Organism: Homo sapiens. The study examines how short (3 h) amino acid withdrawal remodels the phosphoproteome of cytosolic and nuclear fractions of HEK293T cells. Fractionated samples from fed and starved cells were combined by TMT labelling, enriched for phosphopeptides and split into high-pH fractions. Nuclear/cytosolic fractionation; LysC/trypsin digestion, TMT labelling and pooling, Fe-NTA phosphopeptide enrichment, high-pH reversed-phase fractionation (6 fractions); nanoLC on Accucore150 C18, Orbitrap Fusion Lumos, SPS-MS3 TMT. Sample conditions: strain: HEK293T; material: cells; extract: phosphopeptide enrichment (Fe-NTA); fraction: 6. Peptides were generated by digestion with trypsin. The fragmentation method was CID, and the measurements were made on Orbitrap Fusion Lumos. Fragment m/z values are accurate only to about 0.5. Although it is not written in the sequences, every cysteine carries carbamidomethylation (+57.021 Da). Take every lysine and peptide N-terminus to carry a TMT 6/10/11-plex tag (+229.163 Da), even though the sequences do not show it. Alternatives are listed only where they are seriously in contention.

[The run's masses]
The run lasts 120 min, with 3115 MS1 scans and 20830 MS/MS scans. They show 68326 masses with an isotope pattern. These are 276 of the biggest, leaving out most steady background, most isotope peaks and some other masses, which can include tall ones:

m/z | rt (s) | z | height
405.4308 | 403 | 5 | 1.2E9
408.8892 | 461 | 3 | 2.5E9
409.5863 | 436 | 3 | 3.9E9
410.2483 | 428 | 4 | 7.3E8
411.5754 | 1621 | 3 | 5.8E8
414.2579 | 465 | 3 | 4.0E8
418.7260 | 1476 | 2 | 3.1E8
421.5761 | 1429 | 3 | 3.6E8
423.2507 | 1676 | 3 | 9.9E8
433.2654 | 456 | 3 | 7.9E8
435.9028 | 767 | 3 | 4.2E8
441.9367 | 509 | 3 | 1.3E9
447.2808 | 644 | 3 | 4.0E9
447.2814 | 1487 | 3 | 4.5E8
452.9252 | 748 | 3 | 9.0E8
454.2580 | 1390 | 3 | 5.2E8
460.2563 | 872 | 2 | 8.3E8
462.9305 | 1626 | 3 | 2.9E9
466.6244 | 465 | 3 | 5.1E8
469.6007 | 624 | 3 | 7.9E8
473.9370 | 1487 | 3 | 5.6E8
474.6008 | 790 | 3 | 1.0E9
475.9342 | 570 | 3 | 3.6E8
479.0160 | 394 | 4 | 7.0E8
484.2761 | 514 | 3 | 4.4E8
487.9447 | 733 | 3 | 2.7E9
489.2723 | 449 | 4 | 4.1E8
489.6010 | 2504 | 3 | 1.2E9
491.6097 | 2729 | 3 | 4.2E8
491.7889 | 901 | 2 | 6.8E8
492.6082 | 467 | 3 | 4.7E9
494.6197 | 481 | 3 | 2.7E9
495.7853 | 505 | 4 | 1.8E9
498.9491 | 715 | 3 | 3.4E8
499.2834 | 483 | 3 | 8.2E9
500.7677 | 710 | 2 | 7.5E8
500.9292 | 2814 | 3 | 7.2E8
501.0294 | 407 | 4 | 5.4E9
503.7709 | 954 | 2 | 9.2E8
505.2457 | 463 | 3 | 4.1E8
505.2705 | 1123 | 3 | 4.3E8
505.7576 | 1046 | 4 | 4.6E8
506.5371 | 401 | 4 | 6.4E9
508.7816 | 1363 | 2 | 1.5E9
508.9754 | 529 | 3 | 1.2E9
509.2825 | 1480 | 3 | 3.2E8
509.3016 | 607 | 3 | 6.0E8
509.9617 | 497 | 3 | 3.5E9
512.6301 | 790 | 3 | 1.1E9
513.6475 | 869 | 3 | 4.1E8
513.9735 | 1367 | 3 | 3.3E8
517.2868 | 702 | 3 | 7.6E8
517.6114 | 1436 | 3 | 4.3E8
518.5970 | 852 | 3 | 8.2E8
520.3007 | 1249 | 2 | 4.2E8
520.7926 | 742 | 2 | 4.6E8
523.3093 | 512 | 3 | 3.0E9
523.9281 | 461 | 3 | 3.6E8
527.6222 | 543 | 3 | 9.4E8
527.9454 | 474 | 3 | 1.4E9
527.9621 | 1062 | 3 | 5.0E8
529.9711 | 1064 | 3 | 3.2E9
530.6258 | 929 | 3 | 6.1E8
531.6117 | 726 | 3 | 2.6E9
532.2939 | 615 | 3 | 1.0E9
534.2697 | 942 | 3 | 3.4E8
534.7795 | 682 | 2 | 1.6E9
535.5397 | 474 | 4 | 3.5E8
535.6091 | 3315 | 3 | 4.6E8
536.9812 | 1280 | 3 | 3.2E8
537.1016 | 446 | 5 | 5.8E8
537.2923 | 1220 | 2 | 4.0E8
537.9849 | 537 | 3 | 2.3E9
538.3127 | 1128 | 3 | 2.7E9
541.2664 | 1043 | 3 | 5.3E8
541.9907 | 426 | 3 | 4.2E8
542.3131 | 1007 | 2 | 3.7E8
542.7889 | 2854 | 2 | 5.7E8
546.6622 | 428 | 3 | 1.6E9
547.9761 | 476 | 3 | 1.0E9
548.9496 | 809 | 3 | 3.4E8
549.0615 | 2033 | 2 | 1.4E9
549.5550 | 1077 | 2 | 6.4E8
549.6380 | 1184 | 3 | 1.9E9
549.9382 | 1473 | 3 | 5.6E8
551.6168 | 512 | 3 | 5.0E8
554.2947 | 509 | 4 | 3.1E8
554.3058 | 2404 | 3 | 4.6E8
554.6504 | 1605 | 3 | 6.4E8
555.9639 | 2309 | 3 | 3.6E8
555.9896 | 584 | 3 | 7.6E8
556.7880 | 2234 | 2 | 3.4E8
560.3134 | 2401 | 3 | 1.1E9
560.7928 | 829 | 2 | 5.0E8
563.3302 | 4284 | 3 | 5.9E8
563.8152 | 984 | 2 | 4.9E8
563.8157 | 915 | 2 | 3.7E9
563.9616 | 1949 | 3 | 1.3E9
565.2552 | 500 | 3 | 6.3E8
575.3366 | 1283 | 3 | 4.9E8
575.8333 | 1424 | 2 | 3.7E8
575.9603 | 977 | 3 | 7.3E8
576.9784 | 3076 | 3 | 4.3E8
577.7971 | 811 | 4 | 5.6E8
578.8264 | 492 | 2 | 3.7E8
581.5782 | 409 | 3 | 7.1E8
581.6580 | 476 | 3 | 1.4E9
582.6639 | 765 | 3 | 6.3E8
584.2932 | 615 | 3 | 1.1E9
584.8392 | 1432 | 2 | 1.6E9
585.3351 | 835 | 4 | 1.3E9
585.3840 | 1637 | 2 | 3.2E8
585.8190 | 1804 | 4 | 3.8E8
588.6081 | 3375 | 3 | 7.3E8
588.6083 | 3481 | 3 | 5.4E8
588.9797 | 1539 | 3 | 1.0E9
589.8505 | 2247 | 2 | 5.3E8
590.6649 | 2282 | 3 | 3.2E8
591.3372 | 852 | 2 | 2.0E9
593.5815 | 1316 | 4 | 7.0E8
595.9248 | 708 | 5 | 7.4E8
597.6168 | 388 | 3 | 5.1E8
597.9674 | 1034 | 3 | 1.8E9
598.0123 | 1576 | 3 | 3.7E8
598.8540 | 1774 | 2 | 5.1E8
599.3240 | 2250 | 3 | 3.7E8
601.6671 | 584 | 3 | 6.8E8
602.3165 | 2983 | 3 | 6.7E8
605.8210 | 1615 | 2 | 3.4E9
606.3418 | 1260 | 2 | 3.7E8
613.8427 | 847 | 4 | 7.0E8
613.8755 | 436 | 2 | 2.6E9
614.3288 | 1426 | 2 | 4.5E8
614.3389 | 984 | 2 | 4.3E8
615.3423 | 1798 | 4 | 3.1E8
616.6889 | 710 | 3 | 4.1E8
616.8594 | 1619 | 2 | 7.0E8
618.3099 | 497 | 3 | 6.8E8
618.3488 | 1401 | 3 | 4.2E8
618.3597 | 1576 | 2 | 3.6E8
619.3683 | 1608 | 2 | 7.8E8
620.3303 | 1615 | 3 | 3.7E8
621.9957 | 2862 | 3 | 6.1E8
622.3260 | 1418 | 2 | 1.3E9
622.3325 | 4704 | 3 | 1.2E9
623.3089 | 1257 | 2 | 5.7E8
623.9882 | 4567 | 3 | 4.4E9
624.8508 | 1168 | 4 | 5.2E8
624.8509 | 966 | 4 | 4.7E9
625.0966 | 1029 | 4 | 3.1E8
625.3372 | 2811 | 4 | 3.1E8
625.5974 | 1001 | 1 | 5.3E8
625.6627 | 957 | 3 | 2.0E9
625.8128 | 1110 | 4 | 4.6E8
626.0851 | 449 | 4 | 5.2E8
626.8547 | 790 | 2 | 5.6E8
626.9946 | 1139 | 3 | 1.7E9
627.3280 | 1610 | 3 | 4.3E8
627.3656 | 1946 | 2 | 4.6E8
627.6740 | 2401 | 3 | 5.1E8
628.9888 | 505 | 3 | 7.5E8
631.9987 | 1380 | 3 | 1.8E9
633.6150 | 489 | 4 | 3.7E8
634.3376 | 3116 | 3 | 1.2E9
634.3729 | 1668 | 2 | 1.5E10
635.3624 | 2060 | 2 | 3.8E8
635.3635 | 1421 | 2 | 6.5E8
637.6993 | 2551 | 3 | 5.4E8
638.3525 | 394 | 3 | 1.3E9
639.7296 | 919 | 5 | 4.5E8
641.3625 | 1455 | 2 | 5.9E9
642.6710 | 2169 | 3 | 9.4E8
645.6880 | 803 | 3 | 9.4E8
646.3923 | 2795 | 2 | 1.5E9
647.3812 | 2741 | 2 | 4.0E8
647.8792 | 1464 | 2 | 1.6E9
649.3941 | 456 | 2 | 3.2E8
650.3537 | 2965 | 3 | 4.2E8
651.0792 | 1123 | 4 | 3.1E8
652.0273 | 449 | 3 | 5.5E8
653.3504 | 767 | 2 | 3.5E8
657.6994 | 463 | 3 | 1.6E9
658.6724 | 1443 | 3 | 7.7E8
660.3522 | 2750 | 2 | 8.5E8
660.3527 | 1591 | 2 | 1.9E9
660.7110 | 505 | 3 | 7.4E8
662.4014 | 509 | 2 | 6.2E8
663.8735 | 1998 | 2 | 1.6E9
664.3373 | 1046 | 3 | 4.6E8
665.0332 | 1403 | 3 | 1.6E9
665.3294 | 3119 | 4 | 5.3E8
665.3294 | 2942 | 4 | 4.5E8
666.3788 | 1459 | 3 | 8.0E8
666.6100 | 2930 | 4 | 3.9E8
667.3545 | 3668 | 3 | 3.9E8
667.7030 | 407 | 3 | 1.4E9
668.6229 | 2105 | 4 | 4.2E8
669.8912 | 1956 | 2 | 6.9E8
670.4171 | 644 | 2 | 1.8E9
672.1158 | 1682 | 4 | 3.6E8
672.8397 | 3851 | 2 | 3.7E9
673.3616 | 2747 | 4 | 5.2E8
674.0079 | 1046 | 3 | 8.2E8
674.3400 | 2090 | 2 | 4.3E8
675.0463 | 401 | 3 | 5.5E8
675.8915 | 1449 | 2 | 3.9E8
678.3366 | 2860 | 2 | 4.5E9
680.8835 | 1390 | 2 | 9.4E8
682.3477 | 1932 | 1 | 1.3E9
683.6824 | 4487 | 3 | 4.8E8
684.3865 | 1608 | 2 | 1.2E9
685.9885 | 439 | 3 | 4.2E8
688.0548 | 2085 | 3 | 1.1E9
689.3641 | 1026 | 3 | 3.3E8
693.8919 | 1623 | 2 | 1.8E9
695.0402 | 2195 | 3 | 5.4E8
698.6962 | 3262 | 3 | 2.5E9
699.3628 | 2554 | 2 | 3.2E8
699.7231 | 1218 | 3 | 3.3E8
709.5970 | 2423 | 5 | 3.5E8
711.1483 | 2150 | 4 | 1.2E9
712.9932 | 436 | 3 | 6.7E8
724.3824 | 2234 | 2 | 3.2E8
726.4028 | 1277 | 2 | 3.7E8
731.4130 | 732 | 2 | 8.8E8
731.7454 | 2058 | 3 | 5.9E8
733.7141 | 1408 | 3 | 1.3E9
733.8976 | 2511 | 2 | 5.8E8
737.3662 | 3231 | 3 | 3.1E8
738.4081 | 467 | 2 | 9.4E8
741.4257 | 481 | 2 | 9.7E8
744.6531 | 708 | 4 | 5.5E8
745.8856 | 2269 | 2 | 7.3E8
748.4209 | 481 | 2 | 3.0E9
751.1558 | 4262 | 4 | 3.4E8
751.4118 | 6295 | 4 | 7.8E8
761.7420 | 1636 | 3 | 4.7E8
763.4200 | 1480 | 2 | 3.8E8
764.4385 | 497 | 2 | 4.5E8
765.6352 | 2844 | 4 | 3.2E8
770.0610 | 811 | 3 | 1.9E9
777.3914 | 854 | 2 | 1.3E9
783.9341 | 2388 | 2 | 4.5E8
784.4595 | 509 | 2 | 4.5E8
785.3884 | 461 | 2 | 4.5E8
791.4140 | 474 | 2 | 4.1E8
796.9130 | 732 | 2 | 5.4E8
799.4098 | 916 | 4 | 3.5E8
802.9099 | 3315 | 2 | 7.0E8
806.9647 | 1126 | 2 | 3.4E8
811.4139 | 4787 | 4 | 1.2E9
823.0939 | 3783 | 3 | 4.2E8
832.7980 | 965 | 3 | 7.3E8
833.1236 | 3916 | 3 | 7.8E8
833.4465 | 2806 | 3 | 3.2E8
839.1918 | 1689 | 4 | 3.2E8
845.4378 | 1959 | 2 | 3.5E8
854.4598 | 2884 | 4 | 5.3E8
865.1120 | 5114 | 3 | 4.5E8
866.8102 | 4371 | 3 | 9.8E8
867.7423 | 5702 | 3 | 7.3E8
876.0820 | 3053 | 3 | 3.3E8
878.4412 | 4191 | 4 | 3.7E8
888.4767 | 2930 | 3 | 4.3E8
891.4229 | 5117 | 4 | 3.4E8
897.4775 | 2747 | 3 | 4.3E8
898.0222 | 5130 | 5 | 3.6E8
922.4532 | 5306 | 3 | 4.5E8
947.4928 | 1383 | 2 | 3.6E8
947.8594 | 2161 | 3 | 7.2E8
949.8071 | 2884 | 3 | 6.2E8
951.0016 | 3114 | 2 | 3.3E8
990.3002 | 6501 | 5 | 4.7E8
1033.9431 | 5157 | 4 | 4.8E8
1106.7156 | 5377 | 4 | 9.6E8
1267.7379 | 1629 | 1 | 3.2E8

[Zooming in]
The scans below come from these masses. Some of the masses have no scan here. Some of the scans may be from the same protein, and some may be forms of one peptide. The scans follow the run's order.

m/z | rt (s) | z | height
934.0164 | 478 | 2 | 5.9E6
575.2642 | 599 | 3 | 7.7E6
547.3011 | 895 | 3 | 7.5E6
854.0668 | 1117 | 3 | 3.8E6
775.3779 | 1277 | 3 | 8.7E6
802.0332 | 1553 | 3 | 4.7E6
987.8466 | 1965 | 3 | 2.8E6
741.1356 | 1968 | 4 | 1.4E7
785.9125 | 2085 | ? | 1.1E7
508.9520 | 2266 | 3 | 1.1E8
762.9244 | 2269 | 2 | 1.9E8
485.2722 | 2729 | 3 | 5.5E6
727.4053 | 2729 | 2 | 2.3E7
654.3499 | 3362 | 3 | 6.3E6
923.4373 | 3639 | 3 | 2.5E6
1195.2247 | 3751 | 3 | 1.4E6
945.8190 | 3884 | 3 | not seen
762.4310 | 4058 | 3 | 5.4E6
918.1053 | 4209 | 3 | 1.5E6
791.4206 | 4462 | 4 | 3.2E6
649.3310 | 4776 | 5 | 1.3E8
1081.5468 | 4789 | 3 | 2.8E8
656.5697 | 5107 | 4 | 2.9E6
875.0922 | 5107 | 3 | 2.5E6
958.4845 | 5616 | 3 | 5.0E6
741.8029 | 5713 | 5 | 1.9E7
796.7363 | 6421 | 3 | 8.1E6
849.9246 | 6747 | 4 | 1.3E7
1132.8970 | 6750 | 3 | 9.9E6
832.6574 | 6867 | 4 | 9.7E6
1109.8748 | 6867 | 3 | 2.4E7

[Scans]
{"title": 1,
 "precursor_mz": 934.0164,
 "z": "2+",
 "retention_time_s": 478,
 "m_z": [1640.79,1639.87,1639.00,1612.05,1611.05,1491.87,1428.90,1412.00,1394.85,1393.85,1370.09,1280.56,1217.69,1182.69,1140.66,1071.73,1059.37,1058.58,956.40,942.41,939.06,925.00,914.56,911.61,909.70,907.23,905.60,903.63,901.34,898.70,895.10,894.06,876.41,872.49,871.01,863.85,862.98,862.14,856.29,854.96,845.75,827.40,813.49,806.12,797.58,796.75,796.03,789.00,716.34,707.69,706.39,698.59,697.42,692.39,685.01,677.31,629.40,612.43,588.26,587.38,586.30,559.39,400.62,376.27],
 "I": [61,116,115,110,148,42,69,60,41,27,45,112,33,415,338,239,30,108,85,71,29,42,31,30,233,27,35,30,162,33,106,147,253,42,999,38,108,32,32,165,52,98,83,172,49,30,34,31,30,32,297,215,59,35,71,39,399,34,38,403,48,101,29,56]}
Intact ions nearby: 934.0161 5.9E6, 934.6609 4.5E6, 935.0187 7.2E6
Interpreted peaks: 376.27 y1, 559.39 a1, 587.38 b1, 588.26 b1 M+1, 612.43 y3-17, 629.40 y3, 697.42 b8-98^2, 698.59 y4-98, 813.49 b3, 827.40 y5-98, 914.56 a4, 925.00 p-18^2, 942.41 b4, 956.40 y6-98, 1071.73 b5, 1140.66 b6-98, 1182.69 y8-98, 1280.56 y8, 1393.85 b8-98, 1491.87 b8
Top hit: KPEEES(+79.97)PRK [0.99]
Protein: Nuclear autoantigenic sperm protein (NASP, P49321)

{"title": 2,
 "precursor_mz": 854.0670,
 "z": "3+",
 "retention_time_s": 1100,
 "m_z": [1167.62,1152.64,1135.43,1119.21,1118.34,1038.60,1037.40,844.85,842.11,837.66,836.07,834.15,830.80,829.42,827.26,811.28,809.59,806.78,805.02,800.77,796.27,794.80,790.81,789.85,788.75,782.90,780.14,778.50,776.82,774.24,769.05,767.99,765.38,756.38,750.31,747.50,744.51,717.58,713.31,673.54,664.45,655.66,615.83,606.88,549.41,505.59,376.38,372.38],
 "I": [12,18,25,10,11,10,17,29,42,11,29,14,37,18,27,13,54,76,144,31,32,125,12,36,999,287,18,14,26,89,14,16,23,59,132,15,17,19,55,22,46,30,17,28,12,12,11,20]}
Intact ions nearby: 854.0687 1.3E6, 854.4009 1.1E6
Interpreted peaks: 606.88 b7-98^2, 664.45 b8-98^2, 713.31 b8^2, 765.38 b10-98^2, 1135.43 y7
Top hit: RKPSTS(+79.97)DDSDS(+79.97)NFEK [0.30] or RKPS(+79.97)TSDDSDS(+79.97)NFEK [0.20] or RKPSTS(+79.97)DDS(+79.97)DSNFEK [0.15] or RKPST(+79.97)SDDSDS(+79.97)NFEK [0.10]
Protein: DNA topoisomerase 2-alpha (TOP2A, P11388), if the peptide is right

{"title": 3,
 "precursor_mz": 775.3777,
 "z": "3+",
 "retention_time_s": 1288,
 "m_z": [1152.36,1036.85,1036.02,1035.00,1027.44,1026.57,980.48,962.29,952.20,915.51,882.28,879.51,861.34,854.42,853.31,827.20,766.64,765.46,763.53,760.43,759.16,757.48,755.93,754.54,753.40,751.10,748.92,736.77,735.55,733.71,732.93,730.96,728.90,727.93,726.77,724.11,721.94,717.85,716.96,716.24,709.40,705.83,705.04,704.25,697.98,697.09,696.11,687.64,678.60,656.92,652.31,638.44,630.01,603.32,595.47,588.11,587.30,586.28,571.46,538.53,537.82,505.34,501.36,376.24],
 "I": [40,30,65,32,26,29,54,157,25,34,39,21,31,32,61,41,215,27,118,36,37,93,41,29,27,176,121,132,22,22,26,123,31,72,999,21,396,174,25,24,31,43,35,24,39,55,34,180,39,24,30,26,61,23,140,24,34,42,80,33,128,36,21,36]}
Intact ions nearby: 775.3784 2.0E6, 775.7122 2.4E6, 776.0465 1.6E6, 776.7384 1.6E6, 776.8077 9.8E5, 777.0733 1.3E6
Interpreted peaks: 376.24 y1, 505.34 y2, 537.82 b6^2, 595.47 b7^2, 630.01 b8-98^2, 652.31 y3, 687.64 b9-98^2, 717.85 y10-18^2, 726.77 y10^2, 730.96 b10-98^2, 736.77 b9^2, 766.64 y4
Top hit: KPSTSDDS(+79.97)DSNFEK [0.75] or KPSTS(+79.97)DDSDSNFEK [0.05] or KPSTSDDSDS(+79.97)NFEK [0.05] or KPS(+79.97)TSDDSDSNFEK [0.05]
Protein: DNA topoisomerase 2-alpha (TOP2A, P11388)

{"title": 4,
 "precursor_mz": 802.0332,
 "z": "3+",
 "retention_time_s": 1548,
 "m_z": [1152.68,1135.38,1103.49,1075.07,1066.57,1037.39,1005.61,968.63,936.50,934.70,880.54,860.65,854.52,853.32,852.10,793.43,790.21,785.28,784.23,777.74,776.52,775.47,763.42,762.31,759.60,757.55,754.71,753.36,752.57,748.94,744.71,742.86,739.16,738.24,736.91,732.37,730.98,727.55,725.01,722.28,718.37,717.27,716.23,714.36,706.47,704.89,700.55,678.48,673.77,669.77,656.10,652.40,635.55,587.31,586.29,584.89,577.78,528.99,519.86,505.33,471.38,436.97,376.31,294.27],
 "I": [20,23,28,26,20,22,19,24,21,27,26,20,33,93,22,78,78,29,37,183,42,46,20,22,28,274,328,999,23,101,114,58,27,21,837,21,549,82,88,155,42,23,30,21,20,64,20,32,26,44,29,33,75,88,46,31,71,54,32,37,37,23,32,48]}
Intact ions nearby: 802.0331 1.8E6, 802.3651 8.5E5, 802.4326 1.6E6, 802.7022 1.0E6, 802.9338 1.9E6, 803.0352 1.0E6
Interpreted peaks: 376.31 y1, 471.38 b5-98^2, 505.33 y2, 528.99 b6-98^2, 586.29 b7-98^2, 587.31 b1, 652.40 y3, 669.77 b8-98^2, 727.55 b9-98^2, 753.36 b3-18, 853.32 y5, 968.63 y6, 1135.38 y7, 1152.68 y8-98
Top hit: KPSTS(+79.97)DDS(+79.97)DSNFEK [0.40] or KPS(+79.97)TSDDS(+79.97)DSNFEK [0.40] or KPST(+79.97)SDDS(+79.97)DSNFEK [0.15]
Protein: DNA topoisomerase 2-alpha (TOP2A, P11388)

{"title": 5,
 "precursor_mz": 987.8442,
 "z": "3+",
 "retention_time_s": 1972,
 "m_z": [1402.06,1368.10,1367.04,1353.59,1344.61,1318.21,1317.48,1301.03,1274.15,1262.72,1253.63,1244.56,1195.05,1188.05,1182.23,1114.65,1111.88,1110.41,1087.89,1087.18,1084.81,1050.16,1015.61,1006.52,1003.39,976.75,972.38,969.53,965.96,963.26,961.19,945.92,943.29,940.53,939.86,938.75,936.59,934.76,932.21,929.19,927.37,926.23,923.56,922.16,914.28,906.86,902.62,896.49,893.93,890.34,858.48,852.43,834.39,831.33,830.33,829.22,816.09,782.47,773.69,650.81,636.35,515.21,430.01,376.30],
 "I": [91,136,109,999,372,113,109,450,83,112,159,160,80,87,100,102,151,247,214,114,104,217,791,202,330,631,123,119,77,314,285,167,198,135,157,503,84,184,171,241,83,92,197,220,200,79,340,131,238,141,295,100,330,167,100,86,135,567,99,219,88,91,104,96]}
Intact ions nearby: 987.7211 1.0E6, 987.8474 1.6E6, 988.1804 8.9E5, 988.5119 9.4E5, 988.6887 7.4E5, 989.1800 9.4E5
Interpreted peaks: 376.30 y1, 636.35 y3, 650.81 b8^2, 782.47 y9-98^2, 831.33 y9^2, 834.39 y5-98, 858.48 b4, 893.93 b10^2, 932.21 y5, 1015.61 b12^2, 1050.16 b13-98^2, 1084.81 b6, 1114.65 b14-98^2, 1182.23 y14-98^2, 1244.56 b16-98^2, 1274.15 y16-98^2
Top hit: SLAKPETDKEQDS(+79.97)EMEK [0.99]
Protein: Nuclear autoantigenic sperm protein (NASP, P49321)

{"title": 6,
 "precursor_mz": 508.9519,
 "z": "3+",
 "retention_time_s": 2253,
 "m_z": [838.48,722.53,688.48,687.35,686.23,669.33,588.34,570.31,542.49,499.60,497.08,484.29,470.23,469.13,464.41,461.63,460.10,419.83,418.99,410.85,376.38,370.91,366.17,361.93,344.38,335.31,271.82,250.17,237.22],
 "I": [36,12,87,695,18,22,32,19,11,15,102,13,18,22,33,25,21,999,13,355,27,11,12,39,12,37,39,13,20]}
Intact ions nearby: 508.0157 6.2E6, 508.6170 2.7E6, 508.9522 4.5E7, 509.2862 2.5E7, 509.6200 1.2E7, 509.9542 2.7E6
Interpreted peaks: 271.82 y3-98^2, 335.31 b5-18^2, 376.38 y1, 410.85 y5-18^2, 419.83 y5^2, 588.34 b4, 669.33 b5-18, 687.35 b5, 688.48 b5 M+1, 838.48 y5
Top hit: SGLTVPTS(+79.97)PK [0.95]
Protein: Programmed cell death protein 4 (PDCD4, Q53EL6)

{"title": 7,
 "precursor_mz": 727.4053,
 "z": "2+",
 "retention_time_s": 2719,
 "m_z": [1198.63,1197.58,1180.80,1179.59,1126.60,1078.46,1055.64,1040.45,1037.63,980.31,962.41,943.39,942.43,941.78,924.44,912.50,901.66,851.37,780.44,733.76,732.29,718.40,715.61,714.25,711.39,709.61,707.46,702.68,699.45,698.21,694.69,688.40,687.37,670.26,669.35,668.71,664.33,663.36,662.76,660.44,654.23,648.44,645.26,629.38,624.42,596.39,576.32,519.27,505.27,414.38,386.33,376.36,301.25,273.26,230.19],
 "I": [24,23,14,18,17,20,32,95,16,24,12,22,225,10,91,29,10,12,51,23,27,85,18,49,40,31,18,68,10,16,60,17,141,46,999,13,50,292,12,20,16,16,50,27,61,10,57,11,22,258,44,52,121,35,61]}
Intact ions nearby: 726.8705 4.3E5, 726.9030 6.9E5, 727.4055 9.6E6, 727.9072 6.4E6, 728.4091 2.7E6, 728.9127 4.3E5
Interpreted peaks: 273.26 a1, 301.25 b1, 376.36 y1, 386.33 a2, 414.38 b2, 505.27 y2, 576.32 y3, 624.42 b4, 645.26 y4-98, 711.39 b5, 718.40 p-18^2, 732.29 y5-98, 780.44 b6-98, 942.43 y7-98, 1040.45 y7, 1055.64 y8-98
Top hit: ALPLSS(+79.97)AEK [0.75] or ALPLS(+79.97)SAEK [0.20]
Protein: Endoribonuclease Dicer (DICER1, Q9UPY3)

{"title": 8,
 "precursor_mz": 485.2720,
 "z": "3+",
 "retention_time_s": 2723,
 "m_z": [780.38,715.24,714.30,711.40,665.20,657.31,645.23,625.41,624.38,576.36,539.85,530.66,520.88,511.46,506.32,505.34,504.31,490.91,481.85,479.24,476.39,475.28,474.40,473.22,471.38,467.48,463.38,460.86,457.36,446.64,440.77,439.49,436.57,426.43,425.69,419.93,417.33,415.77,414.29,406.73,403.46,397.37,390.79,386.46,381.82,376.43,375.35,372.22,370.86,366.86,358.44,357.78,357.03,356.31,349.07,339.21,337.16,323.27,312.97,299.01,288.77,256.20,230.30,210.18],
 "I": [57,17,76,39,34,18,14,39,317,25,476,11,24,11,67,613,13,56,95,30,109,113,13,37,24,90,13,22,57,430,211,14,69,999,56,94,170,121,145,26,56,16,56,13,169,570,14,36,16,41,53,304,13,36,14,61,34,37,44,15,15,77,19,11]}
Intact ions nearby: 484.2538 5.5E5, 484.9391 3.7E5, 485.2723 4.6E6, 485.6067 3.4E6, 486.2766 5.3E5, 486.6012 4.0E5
Interpreted peaks: 323.27 y4-98^2, 356.31 b5^2, 366.86 y5-98^2, 372.22 y4^2, 376.43 y1, 390.79 b6-98^2, 414.29 b2, 415.77 y5^2, 426.43 b7-98^2, 475.28 b7^2, 490.91 b8-98^2, 505.34 y2, 506.32 y2 M+1, 520.88 y7^2, 539.85 b8^2, 576.36 y3, 624.38 b4, 625.41 b4 M+1, 711.40 b5
Top hit: ALPLSS(+79.97)AEK [0.98]
Protein: Endoribonuclease Dicer (DICER1, Q9UPY3)

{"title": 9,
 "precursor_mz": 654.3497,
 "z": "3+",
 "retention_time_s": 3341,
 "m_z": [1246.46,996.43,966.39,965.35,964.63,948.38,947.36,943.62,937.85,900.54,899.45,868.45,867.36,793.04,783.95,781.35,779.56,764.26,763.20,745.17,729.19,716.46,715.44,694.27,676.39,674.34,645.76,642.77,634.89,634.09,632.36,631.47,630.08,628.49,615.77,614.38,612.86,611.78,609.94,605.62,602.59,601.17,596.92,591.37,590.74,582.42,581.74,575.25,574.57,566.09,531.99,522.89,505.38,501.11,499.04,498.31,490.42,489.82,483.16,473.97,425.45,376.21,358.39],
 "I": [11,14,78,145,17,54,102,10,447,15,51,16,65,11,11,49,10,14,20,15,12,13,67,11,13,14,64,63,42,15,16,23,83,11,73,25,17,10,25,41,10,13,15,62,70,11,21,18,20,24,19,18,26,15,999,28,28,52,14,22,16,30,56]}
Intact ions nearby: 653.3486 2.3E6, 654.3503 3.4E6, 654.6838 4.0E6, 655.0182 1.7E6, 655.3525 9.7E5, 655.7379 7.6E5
Interpreted peaks: 376.21 y1, 489.82 y7-18^2, 499.04 y7^2, 505.38 y2, 590.74 y9^2, 614.38 b4, 715.44 y4, 716.46 y4 M+1, 781.35 b5, 899.45 y6, 900.54 y6 M+1, 947.36 b7-18, 948.38 b7-18 M+1, 965.35 b7, 966.39 b7 M+1
Top hit: SPSLS(+79.97)PSPPSPLEK [0.60] or S(+79.97)PSLSPSPPSPLEK [0.30]
Protein: Microtubule-associated protein 1B (MAP1B, P46821)

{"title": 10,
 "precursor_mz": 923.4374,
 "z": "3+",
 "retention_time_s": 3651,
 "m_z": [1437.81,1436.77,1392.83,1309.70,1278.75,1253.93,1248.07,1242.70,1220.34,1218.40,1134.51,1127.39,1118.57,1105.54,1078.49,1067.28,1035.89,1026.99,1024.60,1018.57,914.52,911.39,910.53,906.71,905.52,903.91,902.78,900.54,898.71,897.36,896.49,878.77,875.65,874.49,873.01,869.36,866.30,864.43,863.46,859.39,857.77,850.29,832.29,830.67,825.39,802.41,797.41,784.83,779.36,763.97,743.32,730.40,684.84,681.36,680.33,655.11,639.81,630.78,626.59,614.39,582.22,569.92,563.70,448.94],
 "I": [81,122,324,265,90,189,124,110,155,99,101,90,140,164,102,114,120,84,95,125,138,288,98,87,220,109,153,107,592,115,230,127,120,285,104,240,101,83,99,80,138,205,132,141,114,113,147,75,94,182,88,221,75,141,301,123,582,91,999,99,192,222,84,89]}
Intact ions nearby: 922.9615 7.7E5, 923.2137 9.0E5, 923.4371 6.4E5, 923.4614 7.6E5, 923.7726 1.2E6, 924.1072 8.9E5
Interpreted peaks: 614.39 b4, 639.81 y14^2, 680.33 y6, 681.36 y6 M+1, 730.40 y15^2, 743.32 b5, 779.36 y7, 802.41 b15-98^2 or a6, 832.29 y17^2, 859.39 b17-98^2, 866.30 y8, 1018.57 b8, 1105.54 b9, 1127.39 y23^2, 1278.75 y14, 1309.70 b11, 1392.83 b12-98
Top hit: ATLVESSTSGFT(+79.97)PGGGGSSVSM(+15.99)IASR [0.85]
Protein: Nuclear autoantigenic sperm protein (NASP, P49321)

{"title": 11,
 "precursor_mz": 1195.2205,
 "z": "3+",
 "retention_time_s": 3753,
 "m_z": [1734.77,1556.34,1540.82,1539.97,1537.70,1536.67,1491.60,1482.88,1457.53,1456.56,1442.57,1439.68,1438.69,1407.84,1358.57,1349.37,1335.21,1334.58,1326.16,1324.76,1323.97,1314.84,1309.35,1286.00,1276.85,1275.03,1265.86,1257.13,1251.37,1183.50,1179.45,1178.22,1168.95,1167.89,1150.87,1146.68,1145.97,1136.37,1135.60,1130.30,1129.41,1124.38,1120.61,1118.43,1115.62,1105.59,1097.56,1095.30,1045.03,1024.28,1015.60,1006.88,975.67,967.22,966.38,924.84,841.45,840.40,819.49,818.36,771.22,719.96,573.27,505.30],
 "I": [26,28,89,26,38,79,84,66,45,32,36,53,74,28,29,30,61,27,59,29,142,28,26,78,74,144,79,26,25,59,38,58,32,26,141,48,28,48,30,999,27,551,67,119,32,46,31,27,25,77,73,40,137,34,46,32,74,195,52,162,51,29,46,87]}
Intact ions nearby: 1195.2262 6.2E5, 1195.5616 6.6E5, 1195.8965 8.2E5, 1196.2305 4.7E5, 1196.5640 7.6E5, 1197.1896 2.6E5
Interpreted peaks: 505.30 y2, 573.27 b3, 719.96 y10-98^2, 818.36 y5, 840.40 b6-98, 924.84 b17-98^2, 975.67 b18-98^2, 1105.59 b20-98^2, 1118.43 y19-98^2, 1124.38 y18^2, 1251.37 b22-98^2, 1275.03 y21^2, 1323.97 y22^2, 1334.58 b23-98^2, 1438.69 y10-98, 1456.56 y24^2, 1482.88 b25^2, 1491.60 b26-98^2, 1536.67 y10
Top hit: TLEVVS(+79.97)PSQSVTGSAGHTPYYQS(+79.97)PTDEK [0.80] or TLEVVSPS(+79.97)QSVTGSAGHTPYYQS(+79.97)PTDEK [0.10]
Protein: Microtubule-associated protein 1B (MAP1B, P46821)

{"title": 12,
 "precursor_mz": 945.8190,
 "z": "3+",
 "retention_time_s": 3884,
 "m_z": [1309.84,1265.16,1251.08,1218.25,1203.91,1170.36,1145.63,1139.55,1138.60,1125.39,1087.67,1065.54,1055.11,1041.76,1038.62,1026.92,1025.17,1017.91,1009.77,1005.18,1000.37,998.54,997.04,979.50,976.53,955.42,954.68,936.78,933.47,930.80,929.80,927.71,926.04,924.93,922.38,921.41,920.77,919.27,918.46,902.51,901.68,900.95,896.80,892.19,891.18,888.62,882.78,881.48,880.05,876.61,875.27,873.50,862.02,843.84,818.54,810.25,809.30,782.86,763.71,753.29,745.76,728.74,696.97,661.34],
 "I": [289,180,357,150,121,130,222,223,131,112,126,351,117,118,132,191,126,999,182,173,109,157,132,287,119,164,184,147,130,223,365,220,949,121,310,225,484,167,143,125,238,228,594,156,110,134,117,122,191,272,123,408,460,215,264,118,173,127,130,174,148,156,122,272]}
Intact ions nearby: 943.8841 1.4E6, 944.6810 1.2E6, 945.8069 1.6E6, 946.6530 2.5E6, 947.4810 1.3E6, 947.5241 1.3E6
Interpreted peaks: no ion series assigned
Top hit: unassigned

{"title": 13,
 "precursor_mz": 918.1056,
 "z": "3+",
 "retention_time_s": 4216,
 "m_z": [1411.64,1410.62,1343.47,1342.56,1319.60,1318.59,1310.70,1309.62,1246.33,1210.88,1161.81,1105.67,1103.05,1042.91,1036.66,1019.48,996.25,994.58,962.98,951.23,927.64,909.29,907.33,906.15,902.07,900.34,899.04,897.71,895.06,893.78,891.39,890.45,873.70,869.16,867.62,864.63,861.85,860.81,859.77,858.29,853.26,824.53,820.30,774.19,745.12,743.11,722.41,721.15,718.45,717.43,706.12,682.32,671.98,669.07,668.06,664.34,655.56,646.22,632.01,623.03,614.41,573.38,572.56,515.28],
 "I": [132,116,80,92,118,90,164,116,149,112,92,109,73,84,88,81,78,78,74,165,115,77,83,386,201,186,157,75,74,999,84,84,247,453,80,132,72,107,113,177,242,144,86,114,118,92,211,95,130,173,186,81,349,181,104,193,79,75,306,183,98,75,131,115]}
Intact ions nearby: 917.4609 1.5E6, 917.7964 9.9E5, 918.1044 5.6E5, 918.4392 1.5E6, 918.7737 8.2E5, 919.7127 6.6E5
Interpreted peaks: 515.28 b3, 614.41 b4, 623.03 y14-98^2 or y13^2, 646.22 y6-18, 655.56 b11^2, 664.34 y6, 671.98 y14^2, 722.41 y15^2, 824.53 y17^2, 909.29 y19-18^2, 1105.67 b9, 1161.81 b23-98^2, 1210.88 b23^2, 1246.33 b24^2, 1309.62 b11, 1342.56 y14, 1343.47 y14 M+1, 1410.62 b12
Top hit: ATLVESSTSGFTPGGGGS(+79.97)SVSMIASR [0.40] or ATLVESSTSGFTPGGGGSS(+79.97)VSMIASR [0.35] or ATLVESSTSGFT(+79.97)PGGGGSSVSMIASR [0.05] or ATLVESSTSGFTPGGGGSSVS(+79.97)MIASR [0.05]
Protein: Nuclear autoantigenic sperm protein (NASP, P49321)

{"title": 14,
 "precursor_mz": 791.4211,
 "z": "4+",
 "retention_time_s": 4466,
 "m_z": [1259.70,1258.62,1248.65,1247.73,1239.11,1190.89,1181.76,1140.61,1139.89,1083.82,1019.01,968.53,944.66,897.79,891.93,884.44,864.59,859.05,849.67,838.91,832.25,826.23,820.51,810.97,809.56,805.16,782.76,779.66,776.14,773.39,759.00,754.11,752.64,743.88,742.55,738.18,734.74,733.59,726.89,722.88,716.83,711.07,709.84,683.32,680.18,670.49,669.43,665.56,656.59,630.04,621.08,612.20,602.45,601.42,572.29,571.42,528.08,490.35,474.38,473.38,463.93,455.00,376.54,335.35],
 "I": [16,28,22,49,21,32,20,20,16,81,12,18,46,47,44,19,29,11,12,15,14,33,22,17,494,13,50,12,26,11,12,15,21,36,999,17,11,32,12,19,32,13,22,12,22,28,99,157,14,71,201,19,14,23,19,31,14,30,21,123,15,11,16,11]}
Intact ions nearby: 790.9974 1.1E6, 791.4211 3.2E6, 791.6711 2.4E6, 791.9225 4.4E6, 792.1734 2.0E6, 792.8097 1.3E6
Interpreted peaks: 473.38 y2 or b3, 665.56 b5-18, 669.43 y4, 670.49 y4 M+1, 742.55 a6, 752.64 b6-18, 944.66 b8, 1083.82 b19^2, 1190.89 b21^2, 1247.73 b22^2
Top hit: GSVPLSSSPPATHFPDETEITNPVPK [0.90]
Protein: DNA topoisomerase 2-alpha (TOP2A, P11388)

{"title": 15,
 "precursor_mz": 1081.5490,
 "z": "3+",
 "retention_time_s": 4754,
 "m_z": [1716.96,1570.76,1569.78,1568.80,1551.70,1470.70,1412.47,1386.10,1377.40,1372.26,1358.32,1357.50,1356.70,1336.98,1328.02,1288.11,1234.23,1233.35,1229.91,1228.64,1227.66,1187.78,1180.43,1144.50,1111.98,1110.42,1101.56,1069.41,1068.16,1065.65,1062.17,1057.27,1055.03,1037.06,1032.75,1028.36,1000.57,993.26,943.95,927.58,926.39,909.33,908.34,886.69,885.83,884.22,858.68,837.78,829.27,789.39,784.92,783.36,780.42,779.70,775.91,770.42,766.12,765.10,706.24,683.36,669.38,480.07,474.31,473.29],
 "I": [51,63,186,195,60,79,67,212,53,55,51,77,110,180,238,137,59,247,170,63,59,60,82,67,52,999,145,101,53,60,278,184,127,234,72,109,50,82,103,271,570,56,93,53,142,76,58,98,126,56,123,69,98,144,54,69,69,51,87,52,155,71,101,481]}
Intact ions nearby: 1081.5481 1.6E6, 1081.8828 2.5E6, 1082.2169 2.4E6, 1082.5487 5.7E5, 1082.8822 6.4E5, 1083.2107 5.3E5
Interpreted peaks: 473.29 y2 or b3, 669.38 y4, 683.36 b5, 770.42 b6, 783.36 y5, 784.92 y12^2, 789.39 b14-98^2, 837.78 b14^2 or b15-98^2, 926.39 b8-98, 927.58 b8-98 M+1, 943.95 b16^2, 1101.56 y18-17^2 or y18-18^2, 1110.42 y18^2, 1144.50 y19-98^2, 1180.43 b20^2, 1227.66 y9, 1356.70 y10, 1551.70 y12-17, 1568.80 y12, 1569.78 y12 M+1
Top hit: GSVPLSSS(+79.97)PPATHFPDETEITNPVPK [0.55] or GSVPLSSSPPAT(+79.97)HFPDETEITNPVPK [0.35] or GSVPLSS(+79.97)SPPATHFPDETEITNPVPK [0.05]
Protein: DNA topoisomerase 2-alpha (TOP2A, P11388)

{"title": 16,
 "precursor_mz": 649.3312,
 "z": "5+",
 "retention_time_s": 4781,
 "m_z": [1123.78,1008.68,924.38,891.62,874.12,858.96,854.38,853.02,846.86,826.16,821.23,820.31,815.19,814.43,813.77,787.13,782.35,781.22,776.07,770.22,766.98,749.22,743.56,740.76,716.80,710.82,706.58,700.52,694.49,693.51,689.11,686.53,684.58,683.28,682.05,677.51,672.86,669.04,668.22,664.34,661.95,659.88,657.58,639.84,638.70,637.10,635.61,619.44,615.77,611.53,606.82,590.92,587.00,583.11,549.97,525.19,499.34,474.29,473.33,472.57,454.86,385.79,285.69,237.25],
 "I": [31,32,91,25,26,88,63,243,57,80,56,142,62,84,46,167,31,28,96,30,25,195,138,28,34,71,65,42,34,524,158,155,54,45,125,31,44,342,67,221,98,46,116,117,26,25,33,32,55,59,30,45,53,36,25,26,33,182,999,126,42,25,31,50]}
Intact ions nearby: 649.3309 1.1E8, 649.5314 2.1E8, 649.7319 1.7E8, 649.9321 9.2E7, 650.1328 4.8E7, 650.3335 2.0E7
Interpreted peaks: 473.33 y2 or b3, 924.38 y23^3, 1008.68 b17^2
Top hit: GSVPLSSS(+79.97)PPATHFPDETEITNPVPK [0.45] or GSVPLSSSPPATHFPDET(+79.97)EITNPVPK [0.10] or GSVPLSSSPPAT(+79.97)HFPDETEITNPVPK [0.10] or GSVPLSS(+79.97)SPPATHFPDETEITNPVPK [0.10]
Protein: DNA topoisomerase 2-alpha (TOP2A, P11388), if the peptide is right

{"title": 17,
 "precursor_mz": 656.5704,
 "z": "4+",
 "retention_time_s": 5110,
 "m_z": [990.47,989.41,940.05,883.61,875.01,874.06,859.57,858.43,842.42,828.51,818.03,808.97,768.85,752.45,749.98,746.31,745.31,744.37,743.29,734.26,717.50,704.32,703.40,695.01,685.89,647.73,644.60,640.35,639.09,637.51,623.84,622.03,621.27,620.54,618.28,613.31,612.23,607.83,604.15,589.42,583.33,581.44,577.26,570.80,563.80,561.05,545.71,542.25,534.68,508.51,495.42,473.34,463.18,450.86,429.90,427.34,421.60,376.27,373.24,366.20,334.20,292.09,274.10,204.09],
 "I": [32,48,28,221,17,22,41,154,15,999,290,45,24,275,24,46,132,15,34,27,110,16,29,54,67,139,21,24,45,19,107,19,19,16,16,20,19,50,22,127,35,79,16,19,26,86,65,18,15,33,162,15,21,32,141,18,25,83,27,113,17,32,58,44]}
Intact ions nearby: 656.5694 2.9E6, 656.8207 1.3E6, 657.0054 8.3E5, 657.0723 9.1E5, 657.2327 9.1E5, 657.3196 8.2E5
Interpreted peaks: 376.27 y1, 429.90 b6^2 or b2, 450.86 y3^2, 495.42 b7^2, 561.05 b3 or b8^2, 581.44 y6-98^2, 589.42 y10^3, 703.40 y8-98^2, 745.31 b5, 746.31 b5 M+1, 752.45 y8^2, 768.85 y9-98^2, 818.03 y9^2, 858.43 b6, 859.57 b6 M+1, 883.61 y10^2, 940.05 y11^2, 989.41 b7, 990.47 b7 M+1
Top hit: AEMALLMMDEDEDS(+79.97)KK [0.99]
Protein: ESF1 homolog (ESF1, Q9H501)

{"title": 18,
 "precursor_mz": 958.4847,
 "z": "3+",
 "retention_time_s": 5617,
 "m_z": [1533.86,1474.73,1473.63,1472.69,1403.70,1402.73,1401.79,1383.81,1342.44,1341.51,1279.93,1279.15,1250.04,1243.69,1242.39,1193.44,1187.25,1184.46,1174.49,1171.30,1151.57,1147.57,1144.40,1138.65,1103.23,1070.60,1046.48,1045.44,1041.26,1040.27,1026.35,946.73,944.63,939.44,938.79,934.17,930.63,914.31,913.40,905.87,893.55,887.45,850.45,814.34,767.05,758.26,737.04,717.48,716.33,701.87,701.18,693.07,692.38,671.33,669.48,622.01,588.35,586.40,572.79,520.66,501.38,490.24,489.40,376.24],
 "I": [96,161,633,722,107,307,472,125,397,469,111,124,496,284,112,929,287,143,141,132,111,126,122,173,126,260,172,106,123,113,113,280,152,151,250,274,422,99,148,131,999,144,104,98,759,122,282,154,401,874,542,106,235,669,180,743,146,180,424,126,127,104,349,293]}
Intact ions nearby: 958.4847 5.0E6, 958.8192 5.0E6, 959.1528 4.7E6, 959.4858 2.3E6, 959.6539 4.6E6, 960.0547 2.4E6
Interpreted peaks: 376.24 y1, 489.40 y2, 490.24 y2 M+1, 588.35 y3, 671.33 b11^2, 701.87 y11^2, 716.33 y4, 717.48 y4 M+1, 737.04 b12^2, 767.05 y12^2, 814.34 b14^2, 905.87 b16-18^2, 913.40 a7 or y6-17, 930.63 y6, 1040.27 b8, 1045.44 y7, 1070.60 b19-18^2, 1144.40 b10-98 or b21-98^2, 1171.30 b9, 1193.44 b21^2, 1242.39 b10, 1250.04 b22^2, 1279.15 y22^2, 1341.51 b11, 1342.44 b11 M+1, 1401.79 y11, 1402.73 y11 M+1, 1472.69 b12, 1473.63 b12 M+1
Top hit: STSDGS(+79.97)PVMAVMPGTTDTIQVLK [0.60] or S(+79.97)TSDGSPVMAVMPGTTDTIQVLK [0.20] or STS(+79.97)DGSPVMAVMPGTTDTIQVLK [0.10] or ST(+79.97)SDGSPVMAVMPGTTDTIQVLK [0.05]
Protein: Endoribonuclease Dicer (DICER1, Q9UPY3)

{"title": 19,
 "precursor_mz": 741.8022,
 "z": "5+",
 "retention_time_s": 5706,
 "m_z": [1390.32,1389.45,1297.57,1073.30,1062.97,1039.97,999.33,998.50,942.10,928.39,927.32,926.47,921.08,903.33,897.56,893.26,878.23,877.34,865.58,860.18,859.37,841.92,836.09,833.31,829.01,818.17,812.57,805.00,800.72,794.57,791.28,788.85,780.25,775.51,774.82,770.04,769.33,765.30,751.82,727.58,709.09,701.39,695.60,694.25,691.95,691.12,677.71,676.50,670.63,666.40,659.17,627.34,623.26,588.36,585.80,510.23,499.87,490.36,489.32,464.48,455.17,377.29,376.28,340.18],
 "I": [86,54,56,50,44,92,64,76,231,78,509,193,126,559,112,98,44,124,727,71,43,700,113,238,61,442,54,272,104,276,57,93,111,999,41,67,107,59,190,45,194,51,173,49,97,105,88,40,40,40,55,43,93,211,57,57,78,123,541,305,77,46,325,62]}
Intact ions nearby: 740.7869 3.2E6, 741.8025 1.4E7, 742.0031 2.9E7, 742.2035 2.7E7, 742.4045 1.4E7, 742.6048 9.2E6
Interpreted peaks: 376.28 y1, 377.29 y1 M+1, 464.48 y6^2, 489.32 y2, 490.36 y2 M+1, 499.87 y7^2, 585.80 b6^2, 588.36 y3, 627.34 y10^2, 701.39 y4, 791.28 y14^2, 841.92 b10^2, 877.34 b11^2, 893.26 b12-98^2, 927.32 y6, 928.39 y6 M+1, 942.10 b12^2, 998.50 y7, 1062.97 b14^2, 1297.57 b20^2
Top hit: IKEEVLSES(+79.97)EAENQQAGAAALAPEIVIK [0.60] or IKEEVLS(+79.97)ESEAENQQAGAAALAPEIVIK [0.40]
Protein: Anaphase-promoting complex subunit 4 (ANAPC4, Q9UJX5)

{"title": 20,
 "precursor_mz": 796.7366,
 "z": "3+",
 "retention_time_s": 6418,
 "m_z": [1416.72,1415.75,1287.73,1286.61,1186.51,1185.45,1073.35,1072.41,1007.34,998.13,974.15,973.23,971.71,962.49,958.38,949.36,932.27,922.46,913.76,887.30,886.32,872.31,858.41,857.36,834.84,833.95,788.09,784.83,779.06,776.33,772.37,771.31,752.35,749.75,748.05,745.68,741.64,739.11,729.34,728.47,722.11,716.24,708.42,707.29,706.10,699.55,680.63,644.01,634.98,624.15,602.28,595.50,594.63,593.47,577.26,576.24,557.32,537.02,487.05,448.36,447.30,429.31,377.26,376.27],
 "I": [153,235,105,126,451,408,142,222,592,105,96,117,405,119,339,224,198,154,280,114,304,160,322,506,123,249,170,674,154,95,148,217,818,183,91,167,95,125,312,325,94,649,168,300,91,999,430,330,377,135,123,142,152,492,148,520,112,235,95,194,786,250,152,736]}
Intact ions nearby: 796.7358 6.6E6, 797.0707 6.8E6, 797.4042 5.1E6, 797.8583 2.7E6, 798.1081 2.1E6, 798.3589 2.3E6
Interpreted peaks: 376.27 y1, 377.26 y1 M+1, 429.31 y2-18, 447.30 y2, 448.36 y2 M+1, 557.32 b3, 576.24 y3, 577.26 y3 M+1, 593.47 b8^2, 602.28 y8^2, 634.98 b9-18^2, 644.01 b9^2, 699.55 b10-18^2, 752.35 y10^2, 771.31 b5, 872.31 y5, 886.32 b6, 887.30 b6 M+1, 922.46 b14-98^2, 962.49 b14-18^2, 971.71 b14^2, 973.23 y6 or y14^2, 998.13 b15-18^2, 1007.34 b15^2, 1072.41 b7, 1073.35 b7 M+1, 1185.45 b8, 1286.61 b9, 1287.73 b9 M+1, 1415.75 b10, 1416.72 b10 M+1
Top hit: VDLTLDWLTETS(+79.97)EEAK [0.80] or VDLTLDWLTET(+79.97)SEEAK [0.15]
Protein: Nuclear autoantigenic sperm protein (NASP, P49321)

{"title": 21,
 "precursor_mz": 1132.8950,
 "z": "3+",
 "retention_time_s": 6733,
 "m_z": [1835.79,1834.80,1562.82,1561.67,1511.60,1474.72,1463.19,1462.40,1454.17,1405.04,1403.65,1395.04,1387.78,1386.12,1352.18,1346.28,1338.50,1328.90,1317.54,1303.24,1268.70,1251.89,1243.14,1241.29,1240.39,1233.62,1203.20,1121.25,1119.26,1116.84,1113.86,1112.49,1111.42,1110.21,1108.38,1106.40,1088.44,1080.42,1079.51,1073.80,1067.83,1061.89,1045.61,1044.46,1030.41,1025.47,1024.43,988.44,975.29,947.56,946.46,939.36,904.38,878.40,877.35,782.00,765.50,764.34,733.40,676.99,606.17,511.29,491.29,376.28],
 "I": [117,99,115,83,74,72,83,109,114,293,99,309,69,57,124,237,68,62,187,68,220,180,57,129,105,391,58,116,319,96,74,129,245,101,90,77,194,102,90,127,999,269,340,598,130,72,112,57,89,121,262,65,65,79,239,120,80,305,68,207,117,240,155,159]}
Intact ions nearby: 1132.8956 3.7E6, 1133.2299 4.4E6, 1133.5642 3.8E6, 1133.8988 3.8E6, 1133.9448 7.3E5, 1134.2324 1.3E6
Interpreted peaks: 376.28 y1, 491.29 y2, 511.29 b3-98, 606.17 y3, 733.40 b11-98^2, 764.34 y5, 765.50 y5 M+1, 782.00 b11^2, 877.35 y6, 878.40 y6 M+1, 975.29 b6, 988.44 b16-18^2, 1024.43 y7, 1025.47 y7 M+1, 1044.46 b7-98, 1045.61 b7-98 M+1, 1079.51 y18^2 or b17^2, 1111.42 y8, 1112.49 y8 M+1, 1119.26 y19-18^2, 1240.39 y9, 1317.54 b21^2, 1346.28 y22^2, 1395.04 y23^2, 1403.65 y10, 1405.04 b24-98^2, 1454.17 b24^2, 1462.40 b25-98^2, 1474.72 y11, 1511.60 b25^2, 1561.67 y12, 1562.82 b11, 1834.80 y15
Top hit: VLS(+79.97)PLRS(+79.97)PPLIGSESAYESFLSADDK [0.95]
Protein: Microtubule-associated protein 1B (MAP1B, P46821)

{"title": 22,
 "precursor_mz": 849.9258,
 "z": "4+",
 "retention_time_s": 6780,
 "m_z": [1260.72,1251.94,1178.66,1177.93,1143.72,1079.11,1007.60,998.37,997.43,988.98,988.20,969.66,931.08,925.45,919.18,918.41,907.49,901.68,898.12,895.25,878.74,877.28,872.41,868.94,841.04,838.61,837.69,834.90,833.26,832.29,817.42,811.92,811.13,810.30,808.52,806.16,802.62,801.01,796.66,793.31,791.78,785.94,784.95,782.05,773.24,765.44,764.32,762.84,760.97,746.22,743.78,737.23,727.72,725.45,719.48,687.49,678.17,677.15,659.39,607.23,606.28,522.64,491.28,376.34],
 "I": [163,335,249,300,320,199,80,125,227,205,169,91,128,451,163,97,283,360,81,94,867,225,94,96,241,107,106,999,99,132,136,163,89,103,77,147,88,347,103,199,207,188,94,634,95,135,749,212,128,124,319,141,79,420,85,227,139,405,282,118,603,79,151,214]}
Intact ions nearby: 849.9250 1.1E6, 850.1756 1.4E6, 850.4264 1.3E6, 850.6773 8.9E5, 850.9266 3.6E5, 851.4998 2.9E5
Same neutral mass as scan 21, at another charge. The peaks in common include that scan's b11^2, y1, y2, y3, y5 and y6.
Interpreted peaks: 376.34 y1, 491.28 y2, 522.64 b7-98^2, 606.28 y3, 607.23 y3 M+1, 677.15 y4, 678.17 y4 M+1, 725.45 b10^2, 764.32 y5, 765.44 y5 M+1, 782.05 b11^2, 810.30 b12^2, 877.28 y6, 918.41 b14^2 or y15^2, 997.43 b16^2, 1079.11 b17^2, 1143.72 b18^2, 1260.72 b20^2
Top hit: VLS(+79.97)PLRS(+79.97)PPLIGSESAYESFLSADDK [0.90]
Protein: Microtubule-associated protein 1B (MAP1B, P46821)

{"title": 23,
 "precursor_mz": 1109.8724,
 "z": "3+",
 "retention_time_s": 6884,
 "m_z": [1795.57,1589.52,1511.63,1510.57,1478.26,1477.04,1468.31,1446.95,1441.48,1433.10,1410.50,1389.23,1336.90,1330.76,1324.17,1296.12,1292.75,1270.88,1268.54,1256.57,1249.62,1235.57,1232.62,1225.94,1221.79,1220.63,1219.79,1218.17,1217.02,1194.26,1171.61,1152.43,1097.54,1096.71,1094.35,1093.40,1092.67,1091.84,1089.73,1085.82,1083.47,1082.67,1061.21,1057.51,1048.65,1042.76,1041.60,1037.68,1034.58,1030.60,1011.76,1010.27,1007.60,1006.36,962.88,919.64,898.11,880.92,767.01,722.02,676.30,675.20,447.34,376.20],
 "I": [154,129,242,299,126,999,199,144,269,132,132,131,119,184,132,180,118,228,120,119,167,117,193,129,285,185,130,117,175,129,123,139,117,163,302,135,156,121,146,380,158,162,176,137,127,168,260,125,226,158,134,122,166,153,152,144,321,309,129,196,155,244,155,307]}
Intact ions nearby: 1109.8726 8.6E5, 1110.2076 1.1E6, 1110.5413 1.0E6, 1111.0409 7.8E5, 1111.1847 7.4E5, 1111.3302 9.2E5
Interpreted peaks: 376.20 y1, 447.34 y2, 675.20 y4, 880.92 y13^2, 898.11 b13^2, 919.64 y6, 962.88 b14^2, 1030.60 y16^2, 1034.58 y7, 1220.63 y8, 1221.79 b19-98^2, 1268.54 b8, 1270.88 b19^2, 1441.48 b22^2, 1477.04 b23^2, 1510.57 b10, 1511.63 b10 M+1
Top hit: S(+79.97)LQENEEEEIGNLELAWDMLDLAK [0.99]
Protein: Nuclear autoantigenic sperm protein (NASP, P49321)

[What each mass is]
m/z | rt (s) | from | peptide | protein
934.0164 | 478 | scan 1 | KPEEES(+79.97)PRK | NASP
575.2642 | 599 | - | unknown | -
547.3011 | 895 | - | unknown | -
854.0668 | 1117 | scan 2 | RKPSTS(+79.97)DDSDS(+79.97)NFEK (only a guess) | TOP2A, if the peptide is right
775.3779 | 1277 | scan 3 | KPSTSDDS(+79.97)DSNFEK (site uncertain) | TOP2A
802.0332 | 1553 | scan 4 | KPSTS(+79.97)DDS(+79.97)DSNFEK (site uncertain) | TOP2A
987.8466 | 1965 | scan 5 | SLAKPETDKEQDS(+79.97)EMEK | NASP
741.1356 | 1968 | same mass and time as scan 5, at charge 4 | SLAKPETDKEQDS(+79.97)EMEK | NASP
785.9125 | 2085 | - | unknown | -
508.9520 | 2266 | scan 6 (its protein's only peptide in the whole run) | SGLTVPTS(+79.97)PK | PDCD4 (rests on one peptide)
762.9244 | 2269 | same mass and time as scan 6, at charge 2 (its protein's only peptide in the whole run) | SGLTVPTS(+79.97)PK | PDCD4 (rests on one peptide)
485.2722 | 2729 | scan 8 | ALPLSS(+79.97)AEK | DICER1
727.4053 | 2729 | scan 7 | ALPLSS(+79.97)AEK (site uncertain) | DICER1
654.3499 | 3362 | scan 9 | SPSLS(+79.97)PSPPSPLEK (site uncertain) | MAP1B
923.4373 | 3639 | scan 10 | ATLVESSTSGFT(+79.97)PGGGGSSVSM(+15.99)IASR | NASP
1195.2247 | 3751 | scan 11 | TLEVVS(+79.97)PSQSVTGSAGHTPYYQS(+79.97)PTDEK (site uncertain) | MAP1B
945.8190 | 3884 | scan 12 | unknown | -
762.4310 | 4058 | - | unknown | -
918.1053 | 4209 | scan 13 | ATLVESSTSGFTPGGGGS(+79.97)SVSMIASR (site uncertain) | NASP
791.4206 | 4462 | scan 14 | GSVPLSSSPPATHFPDETEITNPVPK | TOP2A
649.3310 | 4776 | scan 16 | GSVPLSSS(+79.97)PPATHFPDETEITNPVPK (only a guess) | TOP2A, if the peptide is right
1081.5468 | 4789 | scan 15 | GSVPLSSS(+79.97)PPATHFPDETEITNPVPK (site uncertain) | TOP2A
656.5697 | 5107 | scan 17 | AEMALLMMDEDEDS(+79.97)KK | ESF1
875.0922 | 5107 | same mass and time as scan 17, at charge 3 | AEMALLMMDEDEDS(+79.97)KK | ESF1
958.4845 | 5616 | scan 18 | STSDGS(+79.97)PVMAVMPGTTDTIQVLK (site uncertain) | DICER1
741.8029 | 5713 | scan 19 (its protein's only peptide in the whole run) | IKEEVLSES(+79.97)EAENQQAGAAALAPEIVIK (site uncertain) | ANAPC4 (rests on one peptide)
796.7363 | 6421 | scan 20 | VDLTLDWLTETS(+79.97)EEAK (site uncertain) | NASP
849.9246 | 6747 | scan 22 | VLS(+79.97)PLRS(+79.97)PPLIGSESAYESFLSADDK | MAP1B
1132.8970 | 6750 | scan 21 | VLS(+79.97)PLRS(+79.97)PPLIGSESAYESFLSADDK | MAP1B
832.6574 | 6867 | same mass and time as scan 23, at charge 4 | S(+79.97)LQENEEEEIGNLELAWDMLDLAK | NASP
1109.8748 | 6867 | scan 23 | S(+79.97)LQENEEEEIGNLELAWDMLDLAK | NASP

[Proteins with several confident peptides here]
- Scans 1, 5, 10, 13, 20 and 23: 5 peptides of Nuclear autoantigenic sperm protein (NASP, P49321). These scans cover residues 164-180, 199-214, 503-526, 672-697 and 721-729 of its 788 residues.
- Scans 3, 4, 14 and 15: 2 peptides of DNA topoisomerase 2-alpha (TOP2A, P11388). These scans cover residues 1386-1411 and 1467-1480 of its 1531 residues. Scans 2 and 16 may belong here too.
- Scans 7, 8 and 18: 2 peptides of Endoribonuclease Dicer (DICER1, Q9UPY3). These scans cover residues 1011-1019 and 1250-1272 of its 1922 residues.
- Scans 9, 11, 21 and 22: 3 peptides of Microtubule-associated protein 1B (MAP1B, P46821). These scans cover residues 1256-1269, 1317-1344 and 1394-1419 of its 2468 residues.